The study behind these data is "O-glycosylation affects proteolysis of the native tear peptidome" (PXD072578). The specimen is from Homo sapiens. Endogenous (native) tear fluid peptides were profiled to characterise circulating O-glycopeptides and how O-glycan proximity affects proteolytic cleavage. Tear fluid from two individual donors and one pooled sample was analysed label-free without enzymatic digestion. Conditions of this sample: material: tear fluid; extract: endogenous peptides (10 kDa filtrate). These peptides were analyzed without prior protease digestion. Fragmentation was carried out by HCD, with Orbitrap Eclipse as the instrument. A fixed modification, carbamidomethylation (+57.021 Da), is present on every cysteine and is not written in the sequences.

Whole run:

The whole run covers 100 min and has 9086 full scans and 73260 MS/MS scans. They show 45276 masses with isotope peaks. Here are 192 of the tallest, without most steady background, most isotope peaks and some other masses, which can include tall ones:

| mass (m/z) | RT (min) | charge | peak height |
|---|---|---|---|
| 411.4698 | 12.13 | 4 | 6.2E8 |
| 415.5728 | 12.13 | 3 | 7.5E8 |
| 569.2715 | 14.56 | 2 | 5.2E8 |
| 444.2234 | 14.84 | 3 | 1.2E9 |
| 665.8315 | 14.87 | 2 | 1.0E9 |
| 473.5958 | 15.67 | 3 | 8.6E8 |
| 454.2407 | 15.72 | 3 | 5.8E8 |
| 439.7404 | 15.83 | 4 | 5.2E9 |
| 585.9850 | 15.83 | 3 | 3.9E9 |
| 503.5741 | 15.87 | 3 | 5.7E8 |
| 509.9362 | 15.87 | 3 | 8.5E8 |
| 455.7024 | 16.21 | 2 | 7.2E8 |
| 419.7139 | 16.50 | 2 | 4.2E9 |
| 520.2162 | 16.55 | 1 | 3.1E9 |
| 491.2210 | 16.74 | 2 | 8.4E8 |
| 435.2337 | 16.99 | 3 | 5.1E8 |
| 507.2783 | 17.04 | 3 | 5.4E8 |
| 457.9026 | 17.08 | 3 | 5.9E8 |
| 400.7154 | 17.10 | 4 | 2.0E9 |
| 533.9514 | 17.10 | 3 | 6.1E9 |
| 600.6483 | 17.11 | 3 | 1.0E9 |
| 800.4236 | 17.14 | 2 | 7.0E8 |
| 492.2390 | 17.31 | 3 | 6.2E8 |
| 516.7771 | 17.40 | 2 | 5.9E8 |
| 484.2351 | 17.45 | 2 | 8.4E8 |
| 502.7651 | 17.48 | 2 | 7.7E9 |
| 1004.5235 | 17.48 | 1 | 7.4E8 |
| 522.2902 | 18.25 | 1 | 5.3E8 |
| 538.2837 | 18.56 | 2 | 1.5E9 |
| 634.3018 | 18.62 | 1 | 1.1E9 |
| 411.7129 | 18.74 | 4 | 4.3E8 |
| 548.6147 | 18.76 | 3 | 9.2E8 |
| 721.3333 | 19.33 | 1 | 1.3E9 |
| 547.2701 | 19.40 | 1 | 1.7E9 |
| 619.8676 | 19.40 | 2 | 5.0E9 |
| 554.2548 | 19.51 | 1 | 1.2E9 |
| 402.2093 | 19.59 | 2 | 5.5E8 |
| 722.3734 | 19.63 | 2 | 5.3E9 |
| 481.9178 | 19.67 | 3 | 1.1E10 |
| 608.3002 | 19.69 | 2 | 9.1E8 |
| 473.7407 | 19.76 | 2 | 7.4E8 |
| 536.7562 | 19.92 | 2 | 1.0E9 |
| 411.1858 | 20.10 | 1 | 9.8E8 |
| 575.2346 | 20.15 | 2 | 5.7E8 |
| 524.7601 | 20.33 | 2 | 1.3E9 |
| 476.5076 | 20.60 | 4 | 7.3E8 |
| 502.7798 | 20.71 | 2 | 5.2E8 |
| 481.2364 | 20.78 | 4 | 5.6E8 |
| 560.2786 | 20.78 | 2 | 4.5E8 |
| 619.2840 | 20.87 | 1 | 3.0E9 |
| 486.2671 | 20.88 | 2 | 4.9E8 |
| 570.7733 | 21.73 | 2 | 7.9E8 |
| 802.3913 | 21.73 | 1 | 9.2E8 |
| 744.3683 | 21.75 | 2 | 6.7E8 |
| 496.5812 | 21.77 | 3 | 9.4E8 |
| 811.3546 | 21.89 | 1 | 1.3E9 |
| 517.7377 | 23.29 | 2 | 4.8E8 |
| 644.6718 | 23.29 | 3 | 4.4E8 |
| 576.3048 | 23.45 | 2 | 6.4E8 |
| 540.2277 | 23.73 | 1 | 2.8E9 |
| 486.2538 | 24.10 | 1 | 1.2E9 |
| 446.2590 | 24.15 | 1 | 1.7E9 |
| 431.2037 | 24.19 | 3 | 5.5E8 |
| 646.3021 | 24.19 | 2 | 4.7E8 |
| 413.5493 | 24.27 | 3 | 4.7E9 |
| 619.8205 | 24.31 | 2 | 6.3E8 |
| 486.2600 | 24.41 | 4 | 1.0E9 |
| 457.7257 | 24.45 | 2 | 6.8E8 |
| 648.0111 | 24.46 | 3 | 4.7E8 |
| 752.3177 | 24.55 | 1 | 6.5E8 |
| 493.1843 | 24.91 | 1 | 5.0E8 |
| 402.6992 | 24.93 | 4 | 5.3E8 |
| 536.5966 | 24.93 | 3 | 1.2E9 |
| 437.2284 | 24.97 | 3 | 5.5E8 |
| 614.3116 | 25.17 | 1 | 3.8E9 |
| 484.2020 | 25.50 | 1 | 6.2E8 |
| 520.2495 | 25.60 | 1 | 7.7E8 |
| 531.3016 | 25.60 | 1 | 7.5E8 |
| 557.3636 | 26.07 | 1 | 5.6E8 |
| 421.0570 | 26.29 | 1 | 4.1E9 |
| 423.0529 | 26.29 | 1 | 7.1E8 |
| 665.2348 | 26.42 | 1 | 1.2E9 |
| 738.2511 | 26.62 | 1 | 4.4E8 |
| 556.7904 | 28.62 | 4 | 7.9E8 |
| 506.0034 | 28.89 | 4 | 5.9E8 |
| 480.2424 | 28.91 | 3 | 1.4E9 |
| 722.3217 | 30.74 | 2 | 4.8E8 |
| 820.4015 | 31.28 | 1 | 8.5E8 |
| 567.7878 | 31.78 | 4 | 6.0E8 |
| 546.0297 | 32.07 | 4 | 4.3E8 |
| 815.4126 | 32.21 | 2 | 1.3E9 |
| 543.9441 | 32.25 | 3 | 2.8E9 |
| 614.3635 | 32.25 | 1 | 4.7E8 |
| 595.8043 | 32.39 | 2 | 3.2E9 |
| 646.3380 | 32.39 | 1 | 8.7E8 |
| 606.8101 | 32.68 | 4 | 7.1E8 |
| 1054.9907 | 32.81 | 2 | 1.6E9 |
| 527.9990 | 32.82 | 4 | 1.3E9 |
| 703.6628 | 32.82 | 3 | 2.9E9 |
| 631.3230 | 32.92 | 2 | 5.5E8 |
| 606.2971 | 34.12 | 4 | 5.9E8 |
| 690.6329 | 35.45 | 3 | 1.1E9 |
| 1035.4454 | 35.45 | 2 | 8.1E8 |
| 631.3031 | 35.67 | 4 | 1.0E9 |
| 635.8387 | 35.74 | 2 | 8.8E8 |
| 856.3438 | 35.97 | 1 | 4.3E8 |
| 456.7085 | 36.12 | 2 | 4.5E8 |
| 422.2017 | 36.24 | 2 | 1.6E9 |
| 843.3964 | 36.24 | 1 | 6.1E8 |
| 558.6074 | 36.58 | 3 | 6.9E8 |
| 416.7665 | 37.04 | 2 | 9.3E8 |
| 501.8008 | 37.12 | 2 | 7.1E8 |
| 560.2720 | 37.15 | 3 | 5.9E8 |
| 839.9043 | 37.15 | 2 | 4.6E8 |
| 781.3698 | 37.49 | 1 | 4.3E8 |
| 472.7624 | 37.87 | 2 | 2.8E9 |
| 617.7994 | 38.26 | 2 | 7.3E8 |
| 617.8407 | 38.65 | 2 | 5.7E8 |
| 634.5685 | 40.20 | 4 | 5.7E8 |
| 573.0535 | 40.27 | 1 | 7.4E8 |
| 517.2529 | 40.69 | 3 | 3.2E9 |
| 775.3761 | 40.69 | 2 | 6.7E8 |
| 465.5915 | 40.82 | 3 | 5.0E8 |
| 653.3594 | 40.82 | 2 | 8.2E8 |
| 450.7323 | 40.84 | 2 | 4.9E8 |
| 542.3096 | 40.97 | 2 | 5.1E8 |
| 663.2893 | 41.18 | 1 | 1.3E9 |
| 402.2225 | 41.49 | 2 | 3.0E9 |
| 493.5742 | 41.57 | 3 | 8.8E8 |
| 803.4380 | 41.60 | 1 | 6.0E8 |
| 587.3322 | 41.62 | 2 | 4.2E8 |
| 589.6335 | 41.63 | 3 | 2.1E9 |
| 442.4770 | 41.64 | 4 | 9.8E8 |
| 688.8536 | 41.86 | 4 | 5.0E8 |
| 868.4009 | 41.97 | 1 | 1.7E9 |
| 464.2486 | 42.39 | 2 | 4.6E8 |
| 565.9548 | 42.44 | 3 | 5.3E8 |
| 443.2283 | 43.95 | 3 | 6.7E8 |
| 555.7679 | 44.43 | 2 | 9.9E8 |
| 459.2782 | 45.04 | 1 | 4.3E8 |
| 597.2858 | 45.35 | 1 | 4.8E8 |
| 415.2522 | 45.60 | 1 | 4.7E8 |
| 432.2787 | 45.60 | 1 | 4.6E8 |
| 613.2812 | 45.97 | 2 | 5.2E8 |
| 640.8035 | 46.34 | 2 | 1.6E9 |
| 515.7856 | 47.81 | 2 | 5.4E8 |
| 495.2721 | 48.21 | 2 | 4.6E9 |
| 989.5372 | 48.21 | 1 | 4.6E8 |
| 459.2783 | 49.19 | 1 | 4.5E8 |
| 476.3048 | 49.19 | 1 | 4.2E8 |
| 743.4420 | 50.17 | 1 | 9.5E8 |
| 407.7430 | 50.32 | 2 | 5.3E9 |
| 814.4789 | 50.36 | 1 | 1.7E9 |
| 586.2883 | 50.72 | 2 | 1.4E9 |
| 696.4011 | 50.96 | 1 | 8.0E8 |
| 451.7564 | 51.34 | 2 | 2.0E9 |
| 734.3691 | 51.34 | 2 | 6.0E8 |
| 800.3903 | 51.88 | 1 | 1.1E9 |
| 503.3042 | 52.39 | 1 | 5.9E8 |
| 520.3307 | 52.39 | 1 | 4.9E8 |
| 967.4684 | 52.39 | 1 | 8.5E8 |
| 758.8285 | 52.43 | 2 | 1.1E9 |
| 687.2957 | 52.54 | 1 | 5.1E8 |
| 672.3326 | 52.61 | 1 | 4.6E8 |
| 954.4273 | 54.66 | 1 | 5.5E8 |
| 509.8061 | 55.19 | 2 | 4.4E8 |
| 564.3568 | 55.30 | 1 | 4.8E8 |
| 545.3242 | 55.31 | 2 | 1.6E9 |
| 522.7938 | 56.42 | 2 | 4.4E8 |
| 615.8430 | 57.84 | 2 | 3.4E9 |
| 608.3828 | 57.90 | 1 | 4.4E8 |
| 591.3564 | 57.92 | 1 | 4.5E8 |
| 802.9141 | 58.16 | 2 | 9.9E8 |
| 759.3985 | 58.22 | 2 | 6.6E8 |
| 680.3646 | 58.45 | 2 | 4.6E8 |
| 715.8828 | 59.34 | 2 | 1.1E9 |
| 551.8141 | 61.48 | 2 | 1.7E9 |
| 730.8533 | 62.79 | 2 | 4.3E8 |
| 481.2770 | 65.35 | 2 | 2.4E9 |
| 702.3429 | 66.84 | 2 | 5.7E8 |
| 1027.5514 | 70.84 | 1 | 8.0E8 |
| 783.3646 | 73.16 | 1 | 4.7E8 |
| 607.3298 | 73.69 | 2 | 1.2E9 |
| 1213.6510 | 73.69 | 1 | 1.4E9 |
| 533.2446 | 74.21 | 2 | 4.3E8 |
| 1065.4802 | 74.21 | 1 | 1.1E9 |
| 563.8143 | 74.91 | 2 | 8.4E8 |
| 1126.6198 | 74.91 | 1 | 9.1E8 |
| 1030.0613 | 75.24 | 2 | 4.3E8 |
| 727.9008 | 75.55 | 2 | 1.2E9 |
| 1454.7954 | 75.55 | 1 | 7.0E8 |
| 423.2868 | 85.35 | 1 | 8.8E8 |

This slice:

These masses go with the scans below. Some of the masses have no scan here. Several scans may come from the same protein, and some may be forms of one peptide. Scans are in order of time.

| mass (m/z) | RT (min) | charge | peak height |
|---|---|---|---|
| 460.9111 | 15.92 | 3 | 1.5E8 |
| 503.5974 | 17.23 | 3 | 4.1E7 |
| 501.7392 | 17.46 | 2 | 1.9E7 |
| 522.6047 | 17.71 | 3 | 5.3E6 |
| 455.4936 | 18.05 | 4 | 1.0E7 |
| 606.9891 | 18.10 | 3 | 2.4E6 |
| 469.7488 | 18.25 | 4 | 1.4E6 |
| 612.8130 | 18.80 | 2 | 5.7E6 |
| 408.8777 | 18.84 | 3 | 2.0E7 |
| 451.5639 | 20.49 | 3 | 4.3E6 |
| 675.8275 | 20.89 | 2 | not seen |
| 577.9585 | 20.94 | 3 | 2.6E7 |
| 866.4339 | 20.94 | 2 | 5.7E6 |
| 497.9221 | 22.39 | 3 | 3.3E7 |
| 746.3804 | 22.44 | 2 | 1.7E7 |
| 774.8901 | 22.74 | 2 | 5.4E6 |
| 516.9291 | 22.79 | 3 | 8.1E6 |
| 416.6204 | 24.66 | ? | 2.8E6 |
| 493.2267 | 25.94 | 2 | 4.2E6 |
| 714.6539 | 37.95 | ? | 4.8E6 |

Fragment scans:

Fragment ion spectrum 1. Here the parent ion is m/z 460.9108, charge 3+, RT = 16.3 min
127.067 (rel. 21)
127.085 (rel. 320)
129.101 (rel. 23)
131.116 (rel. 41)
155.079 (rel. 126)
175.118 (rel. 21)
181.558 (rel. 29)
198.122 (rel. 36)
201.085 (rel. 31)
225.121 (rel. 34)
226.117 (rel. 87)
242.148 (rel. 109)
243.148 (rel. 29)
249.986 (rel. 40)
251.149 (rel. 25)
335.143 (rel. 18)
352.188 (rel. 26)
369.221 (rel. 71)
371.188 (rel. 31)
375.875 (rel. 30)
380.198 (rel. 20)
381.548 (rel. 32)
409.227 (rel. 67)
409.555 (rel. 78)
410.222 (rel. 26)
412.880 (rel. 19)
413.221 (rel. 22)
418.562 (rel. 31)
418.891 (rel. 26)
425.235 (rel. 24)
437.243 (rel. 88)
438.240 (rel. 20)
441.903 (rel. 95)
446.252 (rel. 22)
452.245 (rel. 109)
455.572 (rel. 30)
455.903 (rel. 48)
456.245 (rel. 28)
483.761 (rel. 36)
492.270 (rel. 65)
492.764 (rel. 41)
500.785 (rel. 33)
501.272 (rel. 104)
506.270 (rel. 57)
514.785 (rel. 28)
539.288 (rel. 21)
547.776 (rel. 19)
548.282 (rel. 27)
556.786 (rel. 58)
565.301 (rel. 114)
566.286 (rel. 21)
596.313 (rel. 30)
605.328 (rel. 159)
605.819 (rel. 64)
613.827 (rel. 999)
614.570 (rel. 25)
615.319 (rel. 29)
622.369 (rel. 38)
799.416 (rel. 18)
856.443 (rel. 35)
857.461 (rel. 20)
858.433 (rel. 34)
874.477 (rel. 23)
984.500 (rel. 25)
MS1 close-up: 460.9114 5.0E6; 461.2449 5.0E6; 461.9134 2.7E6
Explained peaks: 175.118 is y1, 369.221 is y3, 622.369 is y5, 437.243 is y8(2+), 501.272 is y9(2+), 565.301 is y10(2+), 613.827 is y11(2+), 409.555 is y11(3+), 441.903 is y12(3+), 155.079 is b2, 380.198 is b4, 799.416 is y7-17, 856.443 is y8-17, 984.500 is y9-17, 492.764 is y9-17(2+), 556.786 is y10-17(2+), 127.085 is a2, 198.122 is internal PQ-28, 226.117 is internal PQ
Call: GPPQQGGHPRPPR
Match probability: 99%
Other possibilities: none in contention

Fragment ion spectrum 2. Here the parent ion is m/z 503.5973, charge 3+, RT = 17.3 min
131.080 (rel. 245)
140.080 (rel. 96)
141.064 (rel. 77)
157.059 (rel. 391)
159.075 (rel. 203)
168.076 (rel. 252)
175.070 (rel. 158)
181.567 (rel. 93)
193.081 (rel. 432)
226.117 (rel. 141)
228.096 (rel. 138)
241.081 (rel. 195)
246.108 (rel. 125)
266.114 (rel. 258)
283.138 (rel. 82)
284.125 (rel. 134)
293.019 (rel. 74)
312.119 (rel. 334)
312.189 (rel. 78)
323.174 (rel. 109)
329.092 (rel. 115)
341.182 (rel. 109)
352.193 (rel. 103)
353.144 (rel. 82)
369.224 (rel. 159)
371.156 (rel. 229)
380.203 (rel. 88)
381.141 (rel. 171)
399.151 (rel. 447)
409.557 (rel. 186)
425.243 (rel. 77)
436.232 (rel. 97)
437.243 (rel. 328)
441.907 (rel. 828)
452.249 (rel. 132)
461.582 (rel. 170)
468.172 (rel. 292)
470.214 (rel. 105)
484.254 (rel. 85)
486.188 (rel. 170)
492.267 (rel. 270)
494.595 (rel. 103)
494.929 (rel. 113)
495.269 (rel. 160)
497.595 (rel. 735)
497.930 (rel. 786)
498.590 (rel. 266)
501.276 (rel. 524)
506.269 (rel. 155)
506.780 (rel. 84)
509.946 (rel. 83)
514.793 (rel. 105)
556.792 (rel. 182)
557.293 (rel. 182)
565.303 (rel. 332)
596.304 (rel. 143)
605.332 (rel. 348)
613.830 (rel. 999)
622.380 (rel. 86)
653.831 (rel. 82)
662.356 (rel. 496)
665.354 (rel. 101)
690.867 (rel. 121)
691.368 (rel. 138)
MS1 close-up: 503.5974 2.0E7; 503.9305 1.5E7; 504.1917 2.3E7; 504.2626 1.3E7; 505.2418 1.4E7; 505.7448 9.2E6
Against scan 1, the neutral mass is about 128.06 Da heavier. Recurring here: scan 1's y3, y5, y8(2+), y9(2+), y10(2+), y11(2+), y11(3+) and y12(3+). Moved by the same mass: that scan's b2 to 283.138 (b3 here).
Explained peaks: 369.224 is y3, 622.380 is y5, 437.243 is y8(2+), 501.276 is y9(2+), 565.303 is y10(2+), 613.830 is y11(2+), 409.557 is y11(3+), 662.356 is y12(2+), 441.907 is y12(3+), 690.867 is y13(2+), 283.138 is b3, 556.792 is y10-17(2+), 168.076 is b2-18, 266.114 is b3-17, 497.595 is prec-18(3+), 497.930 is prec-17(3+), 323.174 is internal PPQ, 557.293 is y10-17(2+) iso1, 691.368 is y13(2+) iso1
Call: QGPPQQGGHPRPPR
Match probability: 99%
Other possibilities: none in contention

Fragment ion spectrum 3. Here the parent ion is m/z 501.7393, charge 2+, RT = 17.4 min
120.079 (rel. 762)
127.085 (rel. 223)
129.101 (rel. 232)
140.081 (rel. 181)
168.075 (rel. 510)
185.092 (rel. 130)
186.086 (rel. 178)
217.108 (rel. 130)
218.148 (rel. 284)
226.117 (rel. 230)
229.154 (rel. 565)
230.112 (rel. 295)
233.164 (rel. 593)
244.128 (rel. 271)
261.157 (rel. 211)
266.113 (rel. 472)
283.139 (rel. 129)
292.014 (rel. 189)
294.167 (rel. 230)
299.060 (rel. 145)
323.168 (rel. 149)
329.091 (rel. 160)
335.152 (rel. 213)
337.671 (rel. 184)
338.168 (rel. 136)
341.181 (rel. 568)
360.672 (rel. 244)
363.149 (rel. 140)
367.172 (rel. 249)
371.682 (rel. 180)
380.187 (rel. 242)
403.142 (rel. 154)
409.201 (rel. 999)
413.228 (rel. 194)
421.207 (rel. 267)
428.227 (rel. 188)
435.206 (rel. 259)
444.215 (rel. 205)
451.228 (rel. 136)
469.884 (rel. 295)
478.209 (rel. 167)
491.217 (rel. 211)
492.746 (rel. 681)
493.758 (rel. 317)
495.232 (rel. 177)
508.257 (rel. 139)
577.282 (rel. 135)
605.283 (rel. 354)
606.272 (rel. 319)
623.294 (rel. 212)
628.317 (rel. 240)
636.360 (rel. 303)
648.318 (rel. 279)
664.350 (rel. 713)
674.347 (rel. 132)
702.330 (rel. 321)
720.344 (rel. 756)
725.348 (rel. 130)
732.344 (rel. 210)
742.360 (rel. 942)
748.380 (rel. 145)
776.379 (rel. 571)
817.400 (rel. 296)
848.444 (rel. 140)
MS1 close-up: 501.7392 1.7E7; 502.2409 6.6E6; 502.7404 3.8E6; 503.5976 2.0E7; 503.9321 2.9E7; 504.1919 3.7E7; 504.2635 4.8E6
Relative to scan 2, this peptide measures about 506.31 Da lighter. Recurring here: scan 2's b3. Moved by the same mass, divided by the ion's charge: scan 2's y11(2+) to 360.672 (y7(2+) here), y12(2+) to 409.201 (y8(2+) here).
Explained peaks: 367.172 is y4, 495.232 is y5, 623.294 is y6, 720.344 is y7, 360.672 is y7(2+), 817.400 is y8, 409.201 is y8(2+), 186.086 is b2, 283.139 is b3, 380.187 is b4, 508.257 is b5, 444.215 is b9(2+), 478.209 is y5-17, 606.272 is y6-17, 168.075 is b2-18, 266.113 is b3-17, 491.217 is b5-17, 732.344 is b8-18, 435.206 is b9-18(2+), 451.228 is internal PPQQ, 605.283 is internal PQQGGH
Call: QGPPQQGGHP
Match probability: 99%
Other possibilities: none in contention

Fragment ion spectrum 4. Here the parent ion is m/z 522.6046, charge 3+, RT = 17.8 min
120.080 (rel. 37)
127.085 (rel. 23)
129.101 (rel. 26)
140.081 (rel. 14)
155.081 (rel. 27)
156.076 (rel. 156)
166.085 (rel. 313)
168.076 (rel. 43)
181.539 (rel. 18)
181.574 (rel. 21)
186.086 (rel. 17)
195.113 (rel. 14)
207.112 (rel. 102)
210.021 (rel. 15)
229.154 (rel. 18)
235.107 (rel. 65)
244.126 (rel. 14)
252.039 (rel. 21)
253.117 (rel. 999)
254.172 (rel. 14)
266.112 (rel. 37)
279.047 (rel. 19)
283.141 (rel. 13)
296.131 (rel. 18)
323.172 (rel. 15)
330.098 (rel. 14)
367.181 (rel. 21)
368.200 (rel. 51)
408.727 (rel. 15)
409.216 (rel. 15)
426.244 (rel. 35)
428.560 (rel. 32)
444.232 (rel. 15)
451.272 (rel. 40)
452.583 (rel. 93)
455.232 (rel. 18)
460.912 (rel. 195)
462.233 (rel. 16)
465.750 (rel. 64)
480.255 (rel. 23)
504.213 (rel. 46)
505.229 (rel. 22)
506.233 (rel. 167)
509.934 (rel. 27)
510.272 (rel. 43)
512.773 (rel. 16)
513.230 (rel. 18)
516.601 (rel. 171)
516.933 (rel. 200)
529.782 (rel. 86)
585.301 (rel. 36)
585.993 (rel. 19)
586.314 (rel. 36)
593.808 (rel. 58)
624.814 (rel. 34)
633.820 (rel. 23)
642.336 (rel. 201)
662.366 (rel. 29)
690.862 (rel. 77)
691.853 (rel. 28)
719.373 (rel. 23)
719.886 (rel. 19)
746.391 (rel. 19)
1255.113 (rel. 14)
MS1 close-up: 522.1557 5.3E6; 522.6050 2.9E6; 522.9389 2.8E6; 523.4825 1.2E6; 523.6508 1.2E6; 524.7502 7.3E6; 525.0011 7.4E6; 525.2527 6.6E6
Compared with scan 2, the neutral mass is about 57.02 Da heavier. The peaks in common include that scan's b3. Moved by the same mass, divided by the ion's charge: scan 2's y3 to 426.244 (y4 here), y8(2+) to 465.750 (y9(2+) here), y9(2+) to 529.782 (y10(2+) here), y10(2+) to 593.808 (y11(2+) here), y11(2+) to 642.336 (y12(2+) here).
Explained peaks: 426.244 is y4, 408.727 is y7(2+), 465.750 is y9(2+), 529.782 is y10(2+), 593.808 is y11(2+), 642.336 is y12(2+), 428.560 is y12(3+), 690.862 is y13(2+), 460.912 is y13(3+), 719.373 is y14(2+), 186.086 is b2, 283.141 is b3, 409.216 is y4-17, 662.366 is y6-17, 585.301 is y11-17(2+), 633.820 is y12-17(2+), 168.076 is b2-18, 266.112 is b3-17, 516.601 is prec-18(3+), 516.933 is prec-17(3+), 323.172 is internal PPQ
Call: QGPPQQGGHPRPPRG
Match probability: 99%
Other possibilities: none in contention

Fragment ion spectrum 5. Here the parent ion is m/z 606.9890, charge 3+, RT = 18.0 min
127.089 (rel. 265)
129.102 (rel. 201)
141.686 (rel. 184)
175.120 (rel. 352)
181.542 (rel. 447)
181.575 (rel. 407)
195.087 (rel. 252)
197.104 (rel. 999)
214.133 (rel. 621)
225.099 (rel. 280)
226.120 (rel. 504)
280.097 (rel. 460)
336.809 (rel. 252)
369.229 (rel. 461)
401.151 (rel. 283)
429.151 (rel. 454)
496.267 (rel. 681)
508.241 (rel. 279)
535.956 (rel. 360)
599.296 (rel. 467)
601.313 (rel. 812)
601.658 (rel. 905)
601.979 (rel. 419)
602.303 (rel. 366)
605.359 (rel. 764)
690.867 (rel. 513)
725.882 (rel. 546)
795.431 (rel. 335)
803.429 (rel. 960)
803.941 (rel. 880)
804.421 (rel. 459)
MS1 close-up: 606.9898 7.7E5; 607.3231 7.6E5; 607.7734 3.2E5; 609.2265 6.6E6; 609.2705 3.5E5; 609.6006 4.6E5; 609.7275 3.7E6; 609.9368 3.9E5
Explained peaks: 175.120 is y1, 369.229 is y3, 690.867 is y13(2+), 803.429 is y15(2+), 535.956 is y15(3+), 214.133 is b2, 496.267 is b5, 599.296 is b12(2+), 725.882 is b14(2+), 605.359 is y5-17, 197.104 is b2-17, 601.313 is prec-17(3+), 226.120 is internal PQ
Call: GRPQGPPQQGGHPRPPR
Match probability: 90%
Other possibilities: none in contention

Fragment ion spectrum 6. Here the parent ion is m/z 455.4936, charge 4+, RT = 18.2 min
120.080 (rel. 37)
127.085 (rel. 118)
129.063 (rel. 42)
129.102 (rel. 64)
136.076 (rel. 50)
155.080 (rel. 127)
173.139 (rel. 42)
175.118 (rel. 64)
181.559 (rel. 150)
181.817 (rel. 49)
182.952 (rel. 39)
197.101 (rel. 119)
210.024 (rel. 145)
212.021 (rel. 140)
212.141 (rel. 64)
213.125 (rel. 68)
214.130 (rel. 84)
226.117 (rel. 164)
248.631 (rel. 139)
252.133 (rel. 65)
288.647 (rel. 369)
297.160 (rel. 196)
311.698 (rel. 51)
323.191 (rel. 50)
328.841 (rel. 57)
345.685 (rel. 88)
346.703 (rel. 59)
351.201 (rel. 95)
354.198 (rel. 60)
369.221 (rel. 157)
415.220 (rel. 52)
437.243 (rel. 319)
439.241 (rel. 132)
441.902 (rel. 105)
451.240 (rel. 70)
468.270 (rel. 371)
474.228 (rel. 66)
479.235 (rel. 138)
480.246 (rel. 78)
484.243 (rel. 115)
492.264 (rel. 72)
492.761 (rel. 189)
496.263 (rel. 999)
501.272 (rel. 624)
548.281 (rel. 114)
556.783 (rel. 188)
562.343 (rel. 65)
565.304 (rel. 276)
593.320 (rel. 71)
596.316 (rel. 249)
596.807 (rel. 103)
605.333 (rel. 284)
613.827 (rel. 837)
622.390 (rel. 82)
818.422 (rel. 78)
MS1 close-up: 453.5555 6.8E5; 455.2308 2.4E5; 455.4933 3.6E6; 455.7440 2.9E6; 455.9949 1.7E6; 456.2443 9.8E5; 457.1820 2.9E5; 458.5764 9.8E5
The same neutral mass as scan 5, in a different charge state and at about the same time. The peaks in common include scan 5's b2, b5, y1 and y3.
Explained peaks: 175.118 is y1, 369.221 is y3, 622.390 is y5, 311.698 is y5(2+), 437.243 is y8(2+), 501.272 is y9(2+), 565.304 is y10(2+), 613.827 is y11(2+), 441.902 is y12(3+), 214.130 is b2, 439.241 is b4, 496.263 is b5, 248.631 is b5(2+), 593.320 is b6, 297.160 is b6(2+), 345.685 is b7(2+), 818.422 is b8, 484.243 is b14(3+), 492.761 is y9-17(2+), 556.783 is y10-17(2+), 197.101 is b2-17, 479.235 is b5-17, 288.647 is b6-17(2+), 468.270 is a5, 451.240 is prec-17(4+), 127.085 is internal GP-28, 155.080 is internal GP, 226.117 is internal PQ, 252.133 is internal GPP
Call: GRPQGPPQQGGHPRPPR
Match probability: 99%
Other possibilities: none in contention

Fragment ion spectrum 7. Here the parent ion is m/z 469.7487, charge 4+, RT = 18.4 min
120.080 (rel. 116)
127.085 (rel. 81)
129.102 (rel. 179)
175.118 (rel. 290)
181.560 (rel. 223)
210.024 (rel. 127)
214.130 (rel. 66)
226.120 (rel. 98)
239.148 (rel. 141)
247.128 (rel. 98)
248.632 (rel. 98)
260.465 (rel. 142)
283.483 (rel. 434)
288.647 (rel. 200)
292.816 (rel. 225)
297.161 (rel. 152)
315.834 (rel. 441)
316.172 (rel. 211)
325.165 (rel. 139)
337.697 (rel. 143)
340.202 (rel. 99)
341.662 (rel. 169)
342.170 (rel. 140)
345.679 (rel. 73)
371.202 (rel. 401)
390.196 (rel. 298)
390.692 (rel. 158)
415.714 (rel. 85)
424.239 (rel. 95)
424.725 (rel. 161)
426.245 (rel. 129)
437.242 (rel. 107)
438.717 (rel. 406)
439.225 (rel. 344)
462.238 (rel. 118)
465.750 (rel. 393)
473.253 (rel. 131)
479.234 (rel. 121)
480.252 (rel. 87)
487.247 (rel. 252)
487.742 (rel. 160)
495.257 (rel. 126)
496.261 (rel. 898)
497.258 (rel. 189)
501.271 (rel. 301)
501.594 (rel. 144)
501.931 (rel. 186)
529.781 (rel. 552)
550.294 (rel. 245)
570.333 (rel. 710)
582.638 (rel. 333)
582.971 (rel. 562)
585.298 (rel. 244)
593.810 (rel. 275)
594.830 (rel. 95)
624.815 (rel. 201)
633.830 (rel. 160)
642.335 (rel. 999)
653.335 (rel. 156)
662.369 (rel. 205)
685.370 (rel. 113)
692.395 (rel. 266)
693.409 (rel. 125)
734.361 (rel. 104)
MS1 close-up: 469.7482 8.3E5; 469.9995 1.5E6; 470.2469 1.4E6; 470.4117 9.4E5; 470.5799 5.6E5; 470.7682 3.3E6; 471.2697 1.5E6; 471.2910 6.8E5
Against scan 6, the neutral mass is about 57.02 Da heavier. Shared peaks include that scan's b2, b5, b5(2+) and b6(2+). Moved by the same mass, divided by the ion's charge: that scan's y3 to 426.245 (y4 here), y5(2+) to 340.202 (y6(2+) here), y8(2+) to 465.750 (y9(2+) here), y9(2+) to 529.781 (y10(2+) here), y10(2+) to 593.810 (y11(2+) here).
Explained peaks: 426.245 is y4, 340.202 is y6(2+), 437.242 is y8(2+), 465.750 is y9(2+), 529.781 is y10(2+), 593.810 is y11(2+), 642.335 is y12(2+), 214.130 is b2, 496.261 is b5, 248.632 is b5(2+), 297.161 is b6(2+), 662.369 is y6-17, 585.298 is y11-17(2+), 633.830 is y12-17(2+), 479.234 is b5-17, 288.647 is b6-17(2+)
Call: GRPQGPPQQGGHPRPPRG
Match probability: 99%
Other possibilities: none in contention

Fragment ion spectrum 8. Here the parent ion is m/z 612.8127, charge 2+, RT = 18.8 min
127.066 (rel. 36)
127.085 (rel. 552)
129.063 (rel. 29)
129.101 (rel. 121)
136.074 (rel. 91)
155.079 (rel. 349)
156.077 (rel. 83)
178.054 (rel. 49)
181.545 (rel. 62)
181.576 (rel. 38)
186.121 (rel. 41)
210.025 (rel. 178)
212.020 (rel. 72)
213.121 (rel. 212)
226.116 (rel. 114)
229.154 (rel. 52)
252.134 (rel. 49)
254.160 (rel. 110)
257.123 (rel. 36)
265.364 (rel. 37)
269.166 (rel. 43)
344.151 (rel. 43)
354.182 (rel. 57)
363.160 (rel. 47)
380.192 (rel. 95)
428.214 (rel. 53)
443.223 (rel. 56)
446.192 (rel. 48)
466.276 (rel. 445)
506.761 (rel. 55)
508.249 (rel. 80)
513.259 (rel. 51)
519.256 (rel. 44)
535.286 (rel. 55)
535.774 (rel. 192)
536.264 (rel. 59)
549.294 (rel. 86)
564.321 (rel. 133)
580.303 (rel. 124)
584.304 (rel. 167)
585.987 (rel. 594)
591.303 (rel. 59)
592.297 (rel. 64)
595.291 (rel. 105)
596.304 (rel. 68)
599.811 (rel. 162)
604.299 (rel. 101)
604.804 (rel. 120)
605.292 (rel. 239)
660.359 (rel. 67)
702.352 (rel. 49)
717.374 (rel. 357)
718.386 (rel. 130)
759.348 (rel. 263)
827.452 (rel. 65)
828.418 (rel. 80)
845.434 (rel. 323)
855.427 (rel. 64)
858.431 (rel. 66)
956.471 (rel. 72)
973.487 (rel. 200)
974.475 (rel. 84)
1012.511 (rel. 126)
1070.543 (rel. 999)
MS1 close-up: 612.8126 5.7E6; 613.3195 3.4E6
Compared with scan 1, the neutral mass is about 156.10 Da lighter. Recurring here: that scan's b2 and b4. Shifted by that mass, divided by the ion's charge: scan 1's y3 to 213.121 (y2 here), y5 to 466.276 (y4 here), y11(2+) to 535.774 (y10(2+) here).
Explained peaks: 213.121 is y2, 466.276 is y4, 660.359 is y6, 717.374 is y7, 845.434 is y8, 973.487 is y9, 1070.543 is y10, 535.774 is y10(2+), 584.304 is y11(2+), 155.079 is b2, 252.134 is b3, 380.192 is b4, 508.249 is b5, 759.348 is b8, 1012.511 is b10, 506.761 is b10(2+), 828.418 is y8-17, 956.471 is y9-17, 363.160 is b4-17, 127.085 is a2, 604.299 is prec-17(2+), 226.116 is internal PQ, 254.160 is internal PR, 257.123 is internal QQ, 604.804 is prec-17(2+) iso1
Call: GPPQQGGHPRPP
Match probability: 99%
Other possibilities: none in contention

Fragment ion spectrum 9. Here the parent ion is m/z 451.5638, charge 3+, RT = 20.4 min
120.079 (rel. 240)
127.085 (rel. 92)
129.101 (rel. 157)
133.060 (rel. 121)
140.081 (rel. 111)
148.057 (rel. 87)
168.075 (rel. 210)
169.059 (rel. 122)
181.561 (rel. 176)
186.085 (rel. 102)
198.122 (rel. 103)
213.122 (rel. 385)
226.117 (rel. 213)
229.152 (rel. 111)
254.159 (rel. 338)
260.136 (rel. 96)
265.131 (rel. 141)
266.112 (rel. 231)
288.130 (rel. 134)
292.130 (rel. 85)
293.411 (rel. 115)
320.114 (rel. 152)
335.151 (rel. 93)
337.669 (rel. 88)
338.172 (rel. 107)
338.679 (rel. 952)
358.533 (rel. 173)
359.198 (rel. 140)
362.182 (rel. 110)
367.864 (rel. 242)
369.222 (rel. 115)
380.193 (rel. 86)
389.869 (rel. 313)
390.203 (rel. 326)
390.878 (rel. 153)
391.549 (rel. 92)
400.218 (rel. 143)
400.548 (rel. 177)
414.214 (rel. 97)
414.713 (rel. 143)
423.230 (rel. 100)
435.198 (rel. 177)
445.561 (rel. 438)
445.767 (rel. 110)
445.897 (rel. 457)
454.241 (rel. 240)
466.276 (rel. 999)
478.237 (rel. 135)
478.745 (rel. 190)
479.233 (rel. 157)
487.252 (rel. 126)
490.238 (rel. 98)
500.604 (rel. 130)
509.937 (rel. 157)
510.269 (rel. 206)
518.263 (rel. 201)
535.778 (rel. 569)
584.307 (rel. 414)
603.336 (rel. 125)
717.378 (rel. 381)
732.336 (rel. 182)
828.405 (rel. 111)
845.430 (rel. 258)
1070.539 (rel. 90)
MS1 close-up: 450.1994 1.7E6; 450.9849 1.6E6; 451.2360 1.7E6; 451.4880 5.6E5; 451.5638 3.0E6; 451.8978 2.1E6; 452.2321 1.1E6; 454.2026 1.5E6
Relative to scan 8, this peptide measures about 128.06 Da heavier. The peaks in common include scan 8's y2, y4, y7, y8, y10, y10(2+) and y11(2+). Shifted by that mass: scan 8's b3 to 380.193 (b4 here).
Explained peaks: 213.122 is y2, 369.222 is y3, 466.276 is y4, 603.336 is y5, 717.378 is y7, 359.198 is y7(2+), 845.430 is y8, 423.230 is y8(2+), 487.252 is y9(2+), 1070.539 is y10, 535.778 is y10(2+), 584.307 is y11(2+), 389.869 is y11(3+), 186.085 is b2, 380.193 is b4, 828.405 is y8-17, 414.713 is y8-17(2+), 478.745 is y9-17(2+), 168.075 is b2-18, 169.059 is b2-17, 265.131 is b3-18, 266.112 is b3-17, 362.182 is b4-18, 490.238 is b5-18, 732.336 is b8-18, 435.198 is b9-18(2+), 445.561 is prec-18(3+), 445.897 is prec-17(3+), 198.122 is internal PQ-28, 226.117 is internal PQ, 254.159 is internal PR, 390.203 is y11(3+) iso1
Call: QGPPQQGGHPRPP
Match probability: 99%
Other possibilities: none in contention

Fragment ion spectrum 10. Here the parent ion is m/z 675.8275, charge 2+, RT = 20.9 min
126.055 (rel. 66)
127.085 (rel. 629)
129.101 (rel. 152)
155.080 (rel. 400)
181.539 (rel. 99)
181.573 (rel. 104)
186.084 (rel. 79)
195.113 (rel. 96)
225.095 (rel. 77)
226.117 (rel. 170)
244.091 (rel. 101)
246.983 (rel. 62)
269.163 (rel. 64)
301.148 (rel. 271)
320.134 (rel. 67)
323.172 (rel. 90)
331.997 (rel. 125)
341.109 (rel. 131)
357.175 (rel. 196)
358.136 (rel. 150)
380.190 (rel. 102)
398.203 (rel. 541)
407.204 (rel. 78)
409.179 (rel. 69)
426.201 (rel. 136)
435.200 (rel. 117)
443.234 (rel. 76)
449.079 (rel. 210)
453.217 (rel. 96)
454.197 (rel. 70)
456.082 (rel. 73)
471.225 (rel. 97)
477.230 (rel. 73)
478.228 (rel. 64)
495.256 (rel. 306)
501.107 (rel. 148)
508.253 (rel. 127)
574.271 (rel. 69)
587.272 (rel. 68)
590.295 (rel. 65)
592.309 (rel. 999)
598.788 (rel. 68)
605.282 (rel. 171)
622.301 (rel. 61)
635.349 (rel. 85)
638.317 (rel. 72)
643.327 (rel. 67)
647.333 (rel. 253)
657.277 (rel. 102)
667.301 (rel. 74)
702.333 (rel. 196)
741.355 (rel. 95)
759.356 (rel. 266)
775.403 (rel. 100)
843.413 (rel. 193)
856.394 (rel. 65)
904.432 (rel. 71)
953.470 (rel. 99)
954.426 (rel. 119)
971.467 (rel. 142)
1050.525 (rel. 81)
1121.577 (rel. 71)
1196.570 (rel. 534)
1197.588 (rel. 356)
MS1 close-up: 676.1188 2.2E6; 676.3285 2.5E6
Explained peaks: 301.148 is y3, 398.203 is y4, 495.256 is y5, 592.309 is y6, 843.413 is y9, 971.467 is y10, 1196.570 is y12, 598.788 is y12(2+), 155.080 is b2, 380.190 is b4, 508.253 is b5, 622.301 is b7, 759.356 is b8, 856.394 is b9, 953.470 is b10, 477.230 is b10(2+), 1050.525 is b11, 638.317 is b13(2+), 478.228 is y5-17, 954.426 is y10-17, 741.355 is b8-18, 127.085 is a2, 195.113 is internal PP, 226.117 is internal PQ, 323.172 is internal PPQ, 605.282 is internal PQQGGH
Call: GPPQQGGHPPPPQG
Match probability: 99%
Other possibilities: none in contention

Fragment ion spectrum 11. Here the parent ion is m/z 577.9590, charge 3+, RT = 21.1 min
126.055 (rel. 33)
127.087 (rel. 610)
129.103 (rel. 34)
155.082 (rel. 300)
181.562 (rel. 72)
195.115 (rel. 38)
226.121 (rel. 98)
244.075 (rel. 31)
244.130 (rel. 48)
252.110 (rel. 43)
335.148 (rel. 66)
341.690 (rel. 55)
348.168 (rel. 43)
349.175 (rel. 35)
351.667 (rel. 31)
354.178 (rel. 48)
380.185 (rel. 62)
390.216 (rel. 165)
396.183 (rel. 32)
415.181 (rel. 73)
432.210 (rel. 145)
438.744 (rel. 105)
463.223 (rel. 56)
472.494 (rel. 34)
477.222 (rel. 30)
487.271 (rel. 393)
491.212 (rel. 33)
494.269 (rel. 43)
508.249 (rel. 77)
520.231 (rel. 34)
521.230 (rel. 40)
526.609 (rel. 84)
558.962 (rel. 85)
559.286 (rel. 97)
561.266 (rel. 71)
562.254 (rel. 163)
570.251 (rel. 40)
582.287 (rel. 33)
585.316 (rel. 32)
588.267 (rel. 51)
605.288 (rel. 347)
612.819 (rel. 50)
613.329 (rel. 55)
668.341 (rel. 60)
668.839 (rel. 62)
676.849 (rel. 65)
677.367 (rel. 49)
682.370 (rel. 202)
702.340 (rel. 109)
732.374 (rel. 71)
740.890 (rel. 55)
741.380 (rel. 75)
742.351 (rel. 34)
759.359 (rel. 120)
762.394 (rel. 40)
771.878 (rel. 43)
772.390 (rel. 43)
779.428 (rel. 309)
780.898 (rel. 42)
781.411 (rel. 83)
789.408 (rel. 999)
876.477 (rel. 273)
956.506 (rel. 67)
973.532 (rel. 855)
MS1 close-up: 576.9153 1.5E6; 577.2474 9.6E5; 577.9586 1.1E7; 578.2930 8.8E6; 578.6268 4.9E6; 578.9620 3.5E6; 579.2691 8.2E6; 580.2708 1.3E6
Relative to scan 10, the neutral mass is about 381.21 Da heavier. The peaks in common include that scan's b2, b5 and b8. Moved by the same mass, divided by the ion's charge: scan 10's y3 to 682.370 (y6 here), y4 to 779.428 (y7 here), y5 to 876.477 (y8 here), y6 to 973.532 (y9 here), y12(2+) to 789.408 (y15(2+) here).
Explained peaks: 244.130 is y2, 585.316 is y5, 682.370 is y6, 341.690 is y6(2+), 779.428 is y7, 390.216 is y7(2+), 876.477 is y8, 438.744 is y8(2+), 973.532 is y9, 487.271 is y9(2+), 612.819 is y12(2+), 676.849 is y13(2+), 740.890 is y14(2+), 789.408 is y15(2+), 526.609 is y15(3+), 558.962 is y16(3+), 155.082 is b2, 508.249 is b5, 759.359 is b8, 380.185 is b8(2+), 226.121 is y2-18, 762.394 is y7-17, 956.506 is y9-17, 668.341 is y13-17(2+), 732.374 is y14-17(2+), 780.898 is y15-17(2+), 127.087 is a2, 195.115 is internal PP, 252.110 is internal GGH, 354.178 is internal PQQ, 605.288 is internal PQQGGH, 668.839 is y13-17(2+) iso1
Call: GPPQQGGHPPPPQGRPQ
Match probability: 99%
Other possibilities: none in contention

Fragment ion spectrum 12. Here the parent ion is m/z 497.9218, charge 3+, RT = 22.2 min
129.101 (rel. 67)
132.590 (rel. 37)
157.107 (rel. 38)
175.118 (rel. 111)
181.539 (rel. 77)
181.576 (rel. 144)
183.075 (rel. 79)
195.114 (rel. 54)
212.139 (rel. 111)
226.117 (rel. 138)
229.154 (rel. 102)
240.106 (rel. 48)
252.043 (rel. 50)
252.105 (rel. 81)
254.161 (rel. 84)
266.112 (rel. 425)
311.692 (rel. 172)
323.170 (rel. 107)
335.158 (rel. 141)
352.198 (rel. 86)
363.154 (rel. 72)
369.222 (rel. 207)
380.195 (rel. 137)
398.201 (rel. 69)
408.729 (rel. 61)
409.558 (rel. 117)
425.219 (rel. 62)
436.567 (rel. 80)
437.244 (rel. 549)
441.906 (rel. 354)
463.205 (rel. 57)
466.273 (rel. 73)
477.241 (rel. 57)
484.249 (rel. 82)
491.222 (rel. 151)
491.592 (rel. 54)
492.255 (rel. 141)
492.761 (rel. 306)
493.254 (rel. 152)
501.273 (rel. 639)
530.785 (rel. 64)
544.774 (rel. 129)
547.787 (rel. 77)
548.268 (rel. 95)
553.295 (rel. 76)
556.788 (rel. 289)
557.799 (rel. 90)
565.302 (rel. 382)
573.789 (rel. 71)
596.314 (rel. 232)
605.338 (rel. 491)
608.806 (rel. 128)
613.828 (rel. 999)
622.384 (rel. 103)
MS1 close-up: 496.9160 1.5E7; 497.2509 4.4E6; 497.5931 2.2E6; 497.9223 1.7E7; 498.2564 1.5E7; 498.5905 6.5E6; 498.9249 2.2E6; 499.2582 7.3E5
Compared with scan 2, the neutral mass is about 17.03 Da lighter. Shared peaks include scan 2's y3, y5, y8(2+), y9(2+), y10(2+), y11(2+) and y12(3+). Shifted by that mass: scan 2's b3 to 266.112.
Explained peaks: 175.118 is y1, 369.222 is y3, 622.384 is y5, 311.692 is y5(2+), 408.729 is y7(2+), 437.244 is y8(2+), 501.273 is y9(2+), 565.302 is y10(2+), 613.828 is y11(2+), 441.906 is y12(3+), 266.112 is b3, 491.222 is b5, 157.107 is y1-18, 254.161 is y2-18, 352.198 is y3-17, 492.761 is y9-17(2+), 556.788 is y10-17(2+), 492.255 is prec-17(3+), 195.114 is internal PP, 226.117 is internal PQ, 323.170 is internal PPQ, 380.195 is internal GPPQ
Call: (-17.03)-QGPPQQGGHPRPPR
Match probability: 99%
Other possibilities: none in contention

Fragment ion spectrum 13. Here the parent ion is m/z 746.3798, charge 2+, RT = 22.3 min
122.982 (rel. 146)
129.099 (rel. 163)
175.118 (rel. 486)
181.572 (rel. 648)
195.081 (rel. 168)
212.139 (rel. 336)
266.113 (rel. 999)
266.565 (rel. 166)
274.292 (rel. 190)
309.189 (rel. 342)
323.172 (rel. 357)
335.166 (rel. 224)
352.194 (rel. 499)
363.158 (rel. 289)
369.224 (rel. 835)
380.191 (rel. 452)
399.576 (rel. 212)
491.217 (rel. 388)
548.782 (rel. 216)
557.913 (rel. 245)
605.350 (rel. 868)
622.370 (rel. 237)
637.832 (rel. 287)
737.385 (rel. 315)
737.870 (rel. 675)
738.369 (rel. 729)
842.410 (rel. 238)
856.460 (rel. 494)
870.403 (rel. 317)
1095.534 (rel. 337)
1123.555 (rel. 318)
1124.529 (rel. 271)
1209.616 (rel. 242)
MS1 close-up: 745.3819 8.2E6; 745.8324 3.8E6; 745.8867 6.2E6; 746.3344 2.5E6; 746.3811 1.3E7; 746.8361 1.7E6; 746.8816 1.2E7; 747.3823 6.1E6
The same neutral mass as scan 12, in a different charge state and at about the same time. The peaks in common include that scan's b3, b5, y1, y3 and y5.
Explained peaks: 175.118 is y1, 369.224 is y3, 622.370 is y5, 266.113 is b3, 491.217 is b5, 1123.555 is b11, 352.194 is y3-17, 605.350 is y5-17, 856.460 is y8-17, 1209.616 is y11-17, 1095.534 is a11, 737.385 is prec-18(2+), 737.870 is prec-17(2+), 323.172 is internal PPQ, 380.191 is internal GPPQ, 738.369 is prec-17(2+) iso1
Call: (-17.03)-QGPPQQGGHPRPPR
Match probability: 90%
Other possibilities: none in contention

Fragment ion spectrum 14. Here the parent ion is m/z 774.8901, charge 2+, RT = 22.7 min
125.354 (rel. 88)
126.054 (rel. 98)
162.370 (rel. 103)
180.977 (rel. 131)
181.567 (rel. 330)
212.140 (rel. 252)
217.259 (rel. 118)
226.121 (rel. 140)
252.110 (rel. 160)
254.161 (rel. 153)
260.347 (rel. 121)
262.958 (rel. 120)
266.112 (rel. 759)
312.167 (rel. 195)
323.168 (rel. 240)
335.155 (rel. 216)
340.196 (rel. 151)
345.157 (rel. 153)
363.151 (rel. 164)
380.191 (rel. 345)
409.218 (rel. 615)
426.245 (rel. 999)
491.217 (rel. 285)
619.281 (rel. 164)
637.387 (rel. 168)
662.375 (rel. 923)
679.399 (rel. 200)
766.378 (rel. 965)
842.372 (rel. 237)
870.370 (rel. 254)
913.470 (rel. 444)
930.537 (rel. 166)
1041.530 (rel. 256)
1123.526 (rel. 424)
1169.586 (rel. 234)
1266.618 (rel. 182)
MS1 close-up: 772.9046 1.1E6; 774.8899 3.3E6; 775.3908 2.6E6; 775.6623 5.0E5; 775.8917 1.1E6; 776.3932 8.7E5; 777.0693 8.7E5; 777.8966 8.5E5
Against scan 13, the neutral mass is about 57.02 Da heavier. Recurring here: scan 13's b3 and b5. Shifted by that mass: that scan's y3 to 426.245 (y4 here), y5 to 679.399 (y6 here).
Explained peaks: 426.245 is y4, 679.399 is y6, 266.112 is b3, 491.217 is b5, 619.281 is b6, 870.370 is b9, 1123.526 is b11, 312.167 is y3-17, 409.218 is y4-17, 662.375 is y6-17, 913.470 is y9-17, 1041.530 is y10-17, 1169.586 is y11-17, 1266.618 is y12-17, 345.157 is b4-18, 766.378 is prec-17(2+), 254.161 is internal PR, 323.168 is internal PPQ, 380.191 is internal GPPQ
Call: (-17.03)-QGPPQQGGHPRPPRG
Match probability: 90%
Other possibilities: none in contention

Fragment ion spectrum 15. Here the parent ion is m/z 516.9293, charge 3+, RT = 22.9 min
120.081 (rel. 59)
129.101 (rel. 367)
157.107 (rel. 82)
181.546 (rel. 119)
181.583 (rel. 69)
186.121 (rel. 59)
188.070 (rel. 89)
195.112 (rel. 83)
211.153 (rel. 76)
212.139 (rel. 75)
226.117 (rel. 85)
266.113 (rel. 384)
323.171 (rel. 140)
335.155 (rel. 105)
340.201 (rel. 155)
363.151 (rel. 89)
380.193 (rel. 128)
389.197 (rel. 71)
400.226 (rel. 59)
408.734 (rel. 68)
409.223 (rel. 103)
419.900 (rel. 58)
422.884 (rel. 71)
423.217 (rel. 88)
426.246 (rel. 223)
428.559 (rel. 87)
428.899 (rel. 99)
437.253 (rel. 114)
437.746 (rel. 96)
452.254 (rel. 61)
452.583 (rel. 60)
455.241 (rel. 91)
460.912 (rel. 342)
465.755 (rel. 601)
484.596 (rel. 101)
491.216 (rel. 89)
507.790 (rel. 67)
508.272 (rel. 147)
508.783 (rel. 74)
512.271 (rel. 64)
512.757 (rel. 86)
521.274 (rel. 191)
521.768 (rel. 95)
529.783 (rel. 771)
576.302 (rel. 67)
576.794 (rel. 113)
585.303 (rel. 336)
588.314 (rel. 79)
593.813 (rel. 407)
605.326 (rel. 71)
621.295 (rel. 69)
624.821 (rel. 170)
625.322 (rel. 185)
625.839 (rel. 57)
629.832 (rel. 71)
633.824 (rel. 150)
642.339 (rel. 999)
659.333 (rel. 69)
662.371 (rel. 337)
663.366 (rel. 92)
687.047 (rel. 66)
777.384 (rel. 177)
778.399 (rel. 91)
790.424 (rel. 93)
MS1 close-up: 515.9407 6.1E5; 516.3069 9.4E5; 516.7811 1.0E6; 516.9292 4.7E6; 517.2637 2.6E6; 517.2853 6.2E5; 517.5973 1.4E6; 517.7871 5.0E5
Relative to scan 4, this peptide measures about 17.03 Da lighter. Recurring here: that scan's y4, y7(2+), y9(2+), y10(2+), y11(2+), y12(2+), y12(3+) and y13(3+). Shifted by that mass: that scan's b3 to 266.113.
Explained peaks: 426.246 is y4, 340.201 is y6(2+), 408.734 is y7(2+), 465.755 is y9(2+), 529.783 is y10(2+), 593.813 is y11(2+), 642.339 is y12(2+), 428.559 is y12(3+), 460.912 is y13(3+), 266.113 is b3, 659.333 is b13(2+), 409.223 is y4-17, 662.371 is y6-17, 521.274 is y10-17(2+), 585.303 is y11-17(2+), 633.824 is y12-17(2+), 195.112 is internal PP, 226.117 is internal PQ, 323.171 is internal PPQ, 380.193 is internal GPPQ
Call: (-17.03)-QGPPQQGGHPRPPRG
Match probability: 99%
Other possibilities: none in contention

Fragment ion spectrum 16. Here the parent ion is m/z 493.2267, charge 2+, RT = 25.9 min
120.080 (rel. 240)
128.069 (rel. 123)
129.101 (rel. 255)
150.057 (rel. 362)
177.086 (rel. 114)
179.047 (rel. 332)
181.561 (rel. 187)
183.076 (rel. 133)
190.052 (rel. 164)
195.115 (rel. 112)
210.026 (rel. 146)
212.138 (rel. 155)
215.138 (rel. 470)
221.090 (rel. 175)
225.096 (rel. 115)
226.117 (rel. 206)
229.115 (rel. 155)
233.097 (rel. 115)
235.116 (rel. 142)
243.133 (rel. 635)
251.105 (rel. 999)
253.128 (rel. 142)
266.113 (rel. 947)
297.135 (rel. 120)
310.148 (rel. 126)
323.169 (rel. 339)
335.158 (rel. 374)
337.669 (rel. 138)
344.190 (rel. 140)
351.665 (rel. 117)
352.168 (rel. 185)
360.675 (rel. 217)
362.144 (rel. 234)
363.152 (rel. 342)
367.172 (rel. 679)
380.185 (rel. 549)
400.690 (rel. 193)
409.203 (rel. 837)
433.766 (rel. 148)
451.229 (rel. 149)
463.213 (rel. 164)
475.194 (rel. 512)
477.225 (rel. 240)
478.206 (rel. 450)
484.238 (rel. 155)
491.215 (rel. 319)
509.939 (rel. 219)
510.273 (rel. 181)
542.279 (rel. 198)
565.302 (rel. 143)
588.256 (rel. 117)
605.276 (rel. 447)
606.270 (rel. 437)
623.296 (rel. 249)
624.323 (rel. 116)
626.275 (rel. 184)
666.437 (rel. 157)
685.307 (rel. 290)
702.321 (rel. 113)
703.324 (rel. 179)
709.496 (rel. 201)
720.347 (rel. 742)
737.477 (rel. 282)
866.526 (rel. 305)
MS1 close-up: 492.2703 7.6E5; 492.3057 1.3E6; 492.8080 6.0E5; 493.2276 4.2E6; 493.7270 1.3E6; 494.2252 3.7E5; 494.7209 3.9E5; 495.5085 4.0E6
Against scan 3, the neutral mass is about 17.03 Da lighter. Recurring here: that scan's y4, y6, y7, y7(2+) and y8(2+). Shifted by that mass: scan 3's b3 to 266.113.
Explained peaks: 253.128 is y2, 310.148 is y3, 367.172 is y4, 623.296 is y6, 720.347 is y7, 360.675 is y7(2+), 409.203 is y8(2+), 266.113 is b3, 491.215 is b5, 478.206 is y5-17, 606.270 is y6-17, 703.324 is y7-17, 352.168 is y7-17(2+), 400.690 is y8-17(2+), 323.169 is internal PPQ, 451.229 is internal PPQQ, 605.276 is internal PQQGGH
Call: (-17.03)-QGPPQQGGHP
Match probability: 99%
Other possibilities: none in contention

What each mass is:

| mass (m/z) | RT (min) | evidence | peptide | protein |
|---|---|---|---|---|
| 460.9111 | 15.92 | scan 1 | GPPQQGGHPRPPR | PRH1 |
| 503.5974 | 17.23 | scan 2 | QGPPQQGGHPRPPR | PRH1 |
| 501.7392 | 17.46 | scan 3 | QGPPQQGGHP | PRH1 |
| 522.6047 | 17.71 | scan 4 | QGPPQQGGHPRPPRG | PRH1 |
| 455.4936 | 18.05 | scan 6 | GRPQGPPQQGGHPRPPR | PRH1 |
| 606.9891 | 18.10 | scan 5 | GRPQGPPQQGGHPRPPR | PRH1 |
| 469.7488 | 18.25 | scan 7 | GRPQGPPQQGGHPRPPRG | PRH1 |
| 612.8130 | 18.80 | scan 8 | GPPQQGGHPRPP | PRH1 |
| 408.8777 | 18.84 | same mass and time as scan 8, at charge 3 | GPPQQGGHPRPP | PRH1 |
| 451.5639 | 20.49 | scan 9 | QGPPQQGGHPRPP | PRH1 |
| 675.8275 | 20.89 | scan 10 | GPPQQGGHPPPPQG | PRH1 |
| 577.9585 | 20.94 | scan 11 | GPPQQGGHPPPPQGRPQ | PRH1 |
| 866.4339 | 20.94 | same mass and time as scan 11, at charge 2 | GPPQQGGHPPPPQGRPQ | PRH1 |
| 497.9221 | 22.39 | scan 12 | (-17.03)-QGPPQQGGHPRPPR | PRH1 |
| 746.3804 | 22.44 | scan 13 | (-17.03)-QGPPQQGGHPRPPR | PRH1 |
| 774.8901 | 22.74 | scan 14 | (-17.03)-QGPPQQGGHPRPPRG | PRH1 |
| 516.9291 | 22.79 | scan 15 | (-17.03)-QGPPQQGGHPRPPRG | PRH1 |
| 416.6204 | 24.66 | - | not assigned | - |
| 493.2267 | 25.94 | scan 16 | (-17.03)-QGPPQQGGHP | PRH1 |
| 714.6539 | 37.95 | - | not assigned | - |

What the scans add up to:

- Scans 1, 2, 3, 4, 5, 6, 7, 8, 9, 10, 11, 12, 13, 14, 15 and 16: 10 peptides of Salivary acidic proline-rich phosphoprotein 1/2 (PRH1, P02810). These scans cover residues 92-123 of its 166 residues.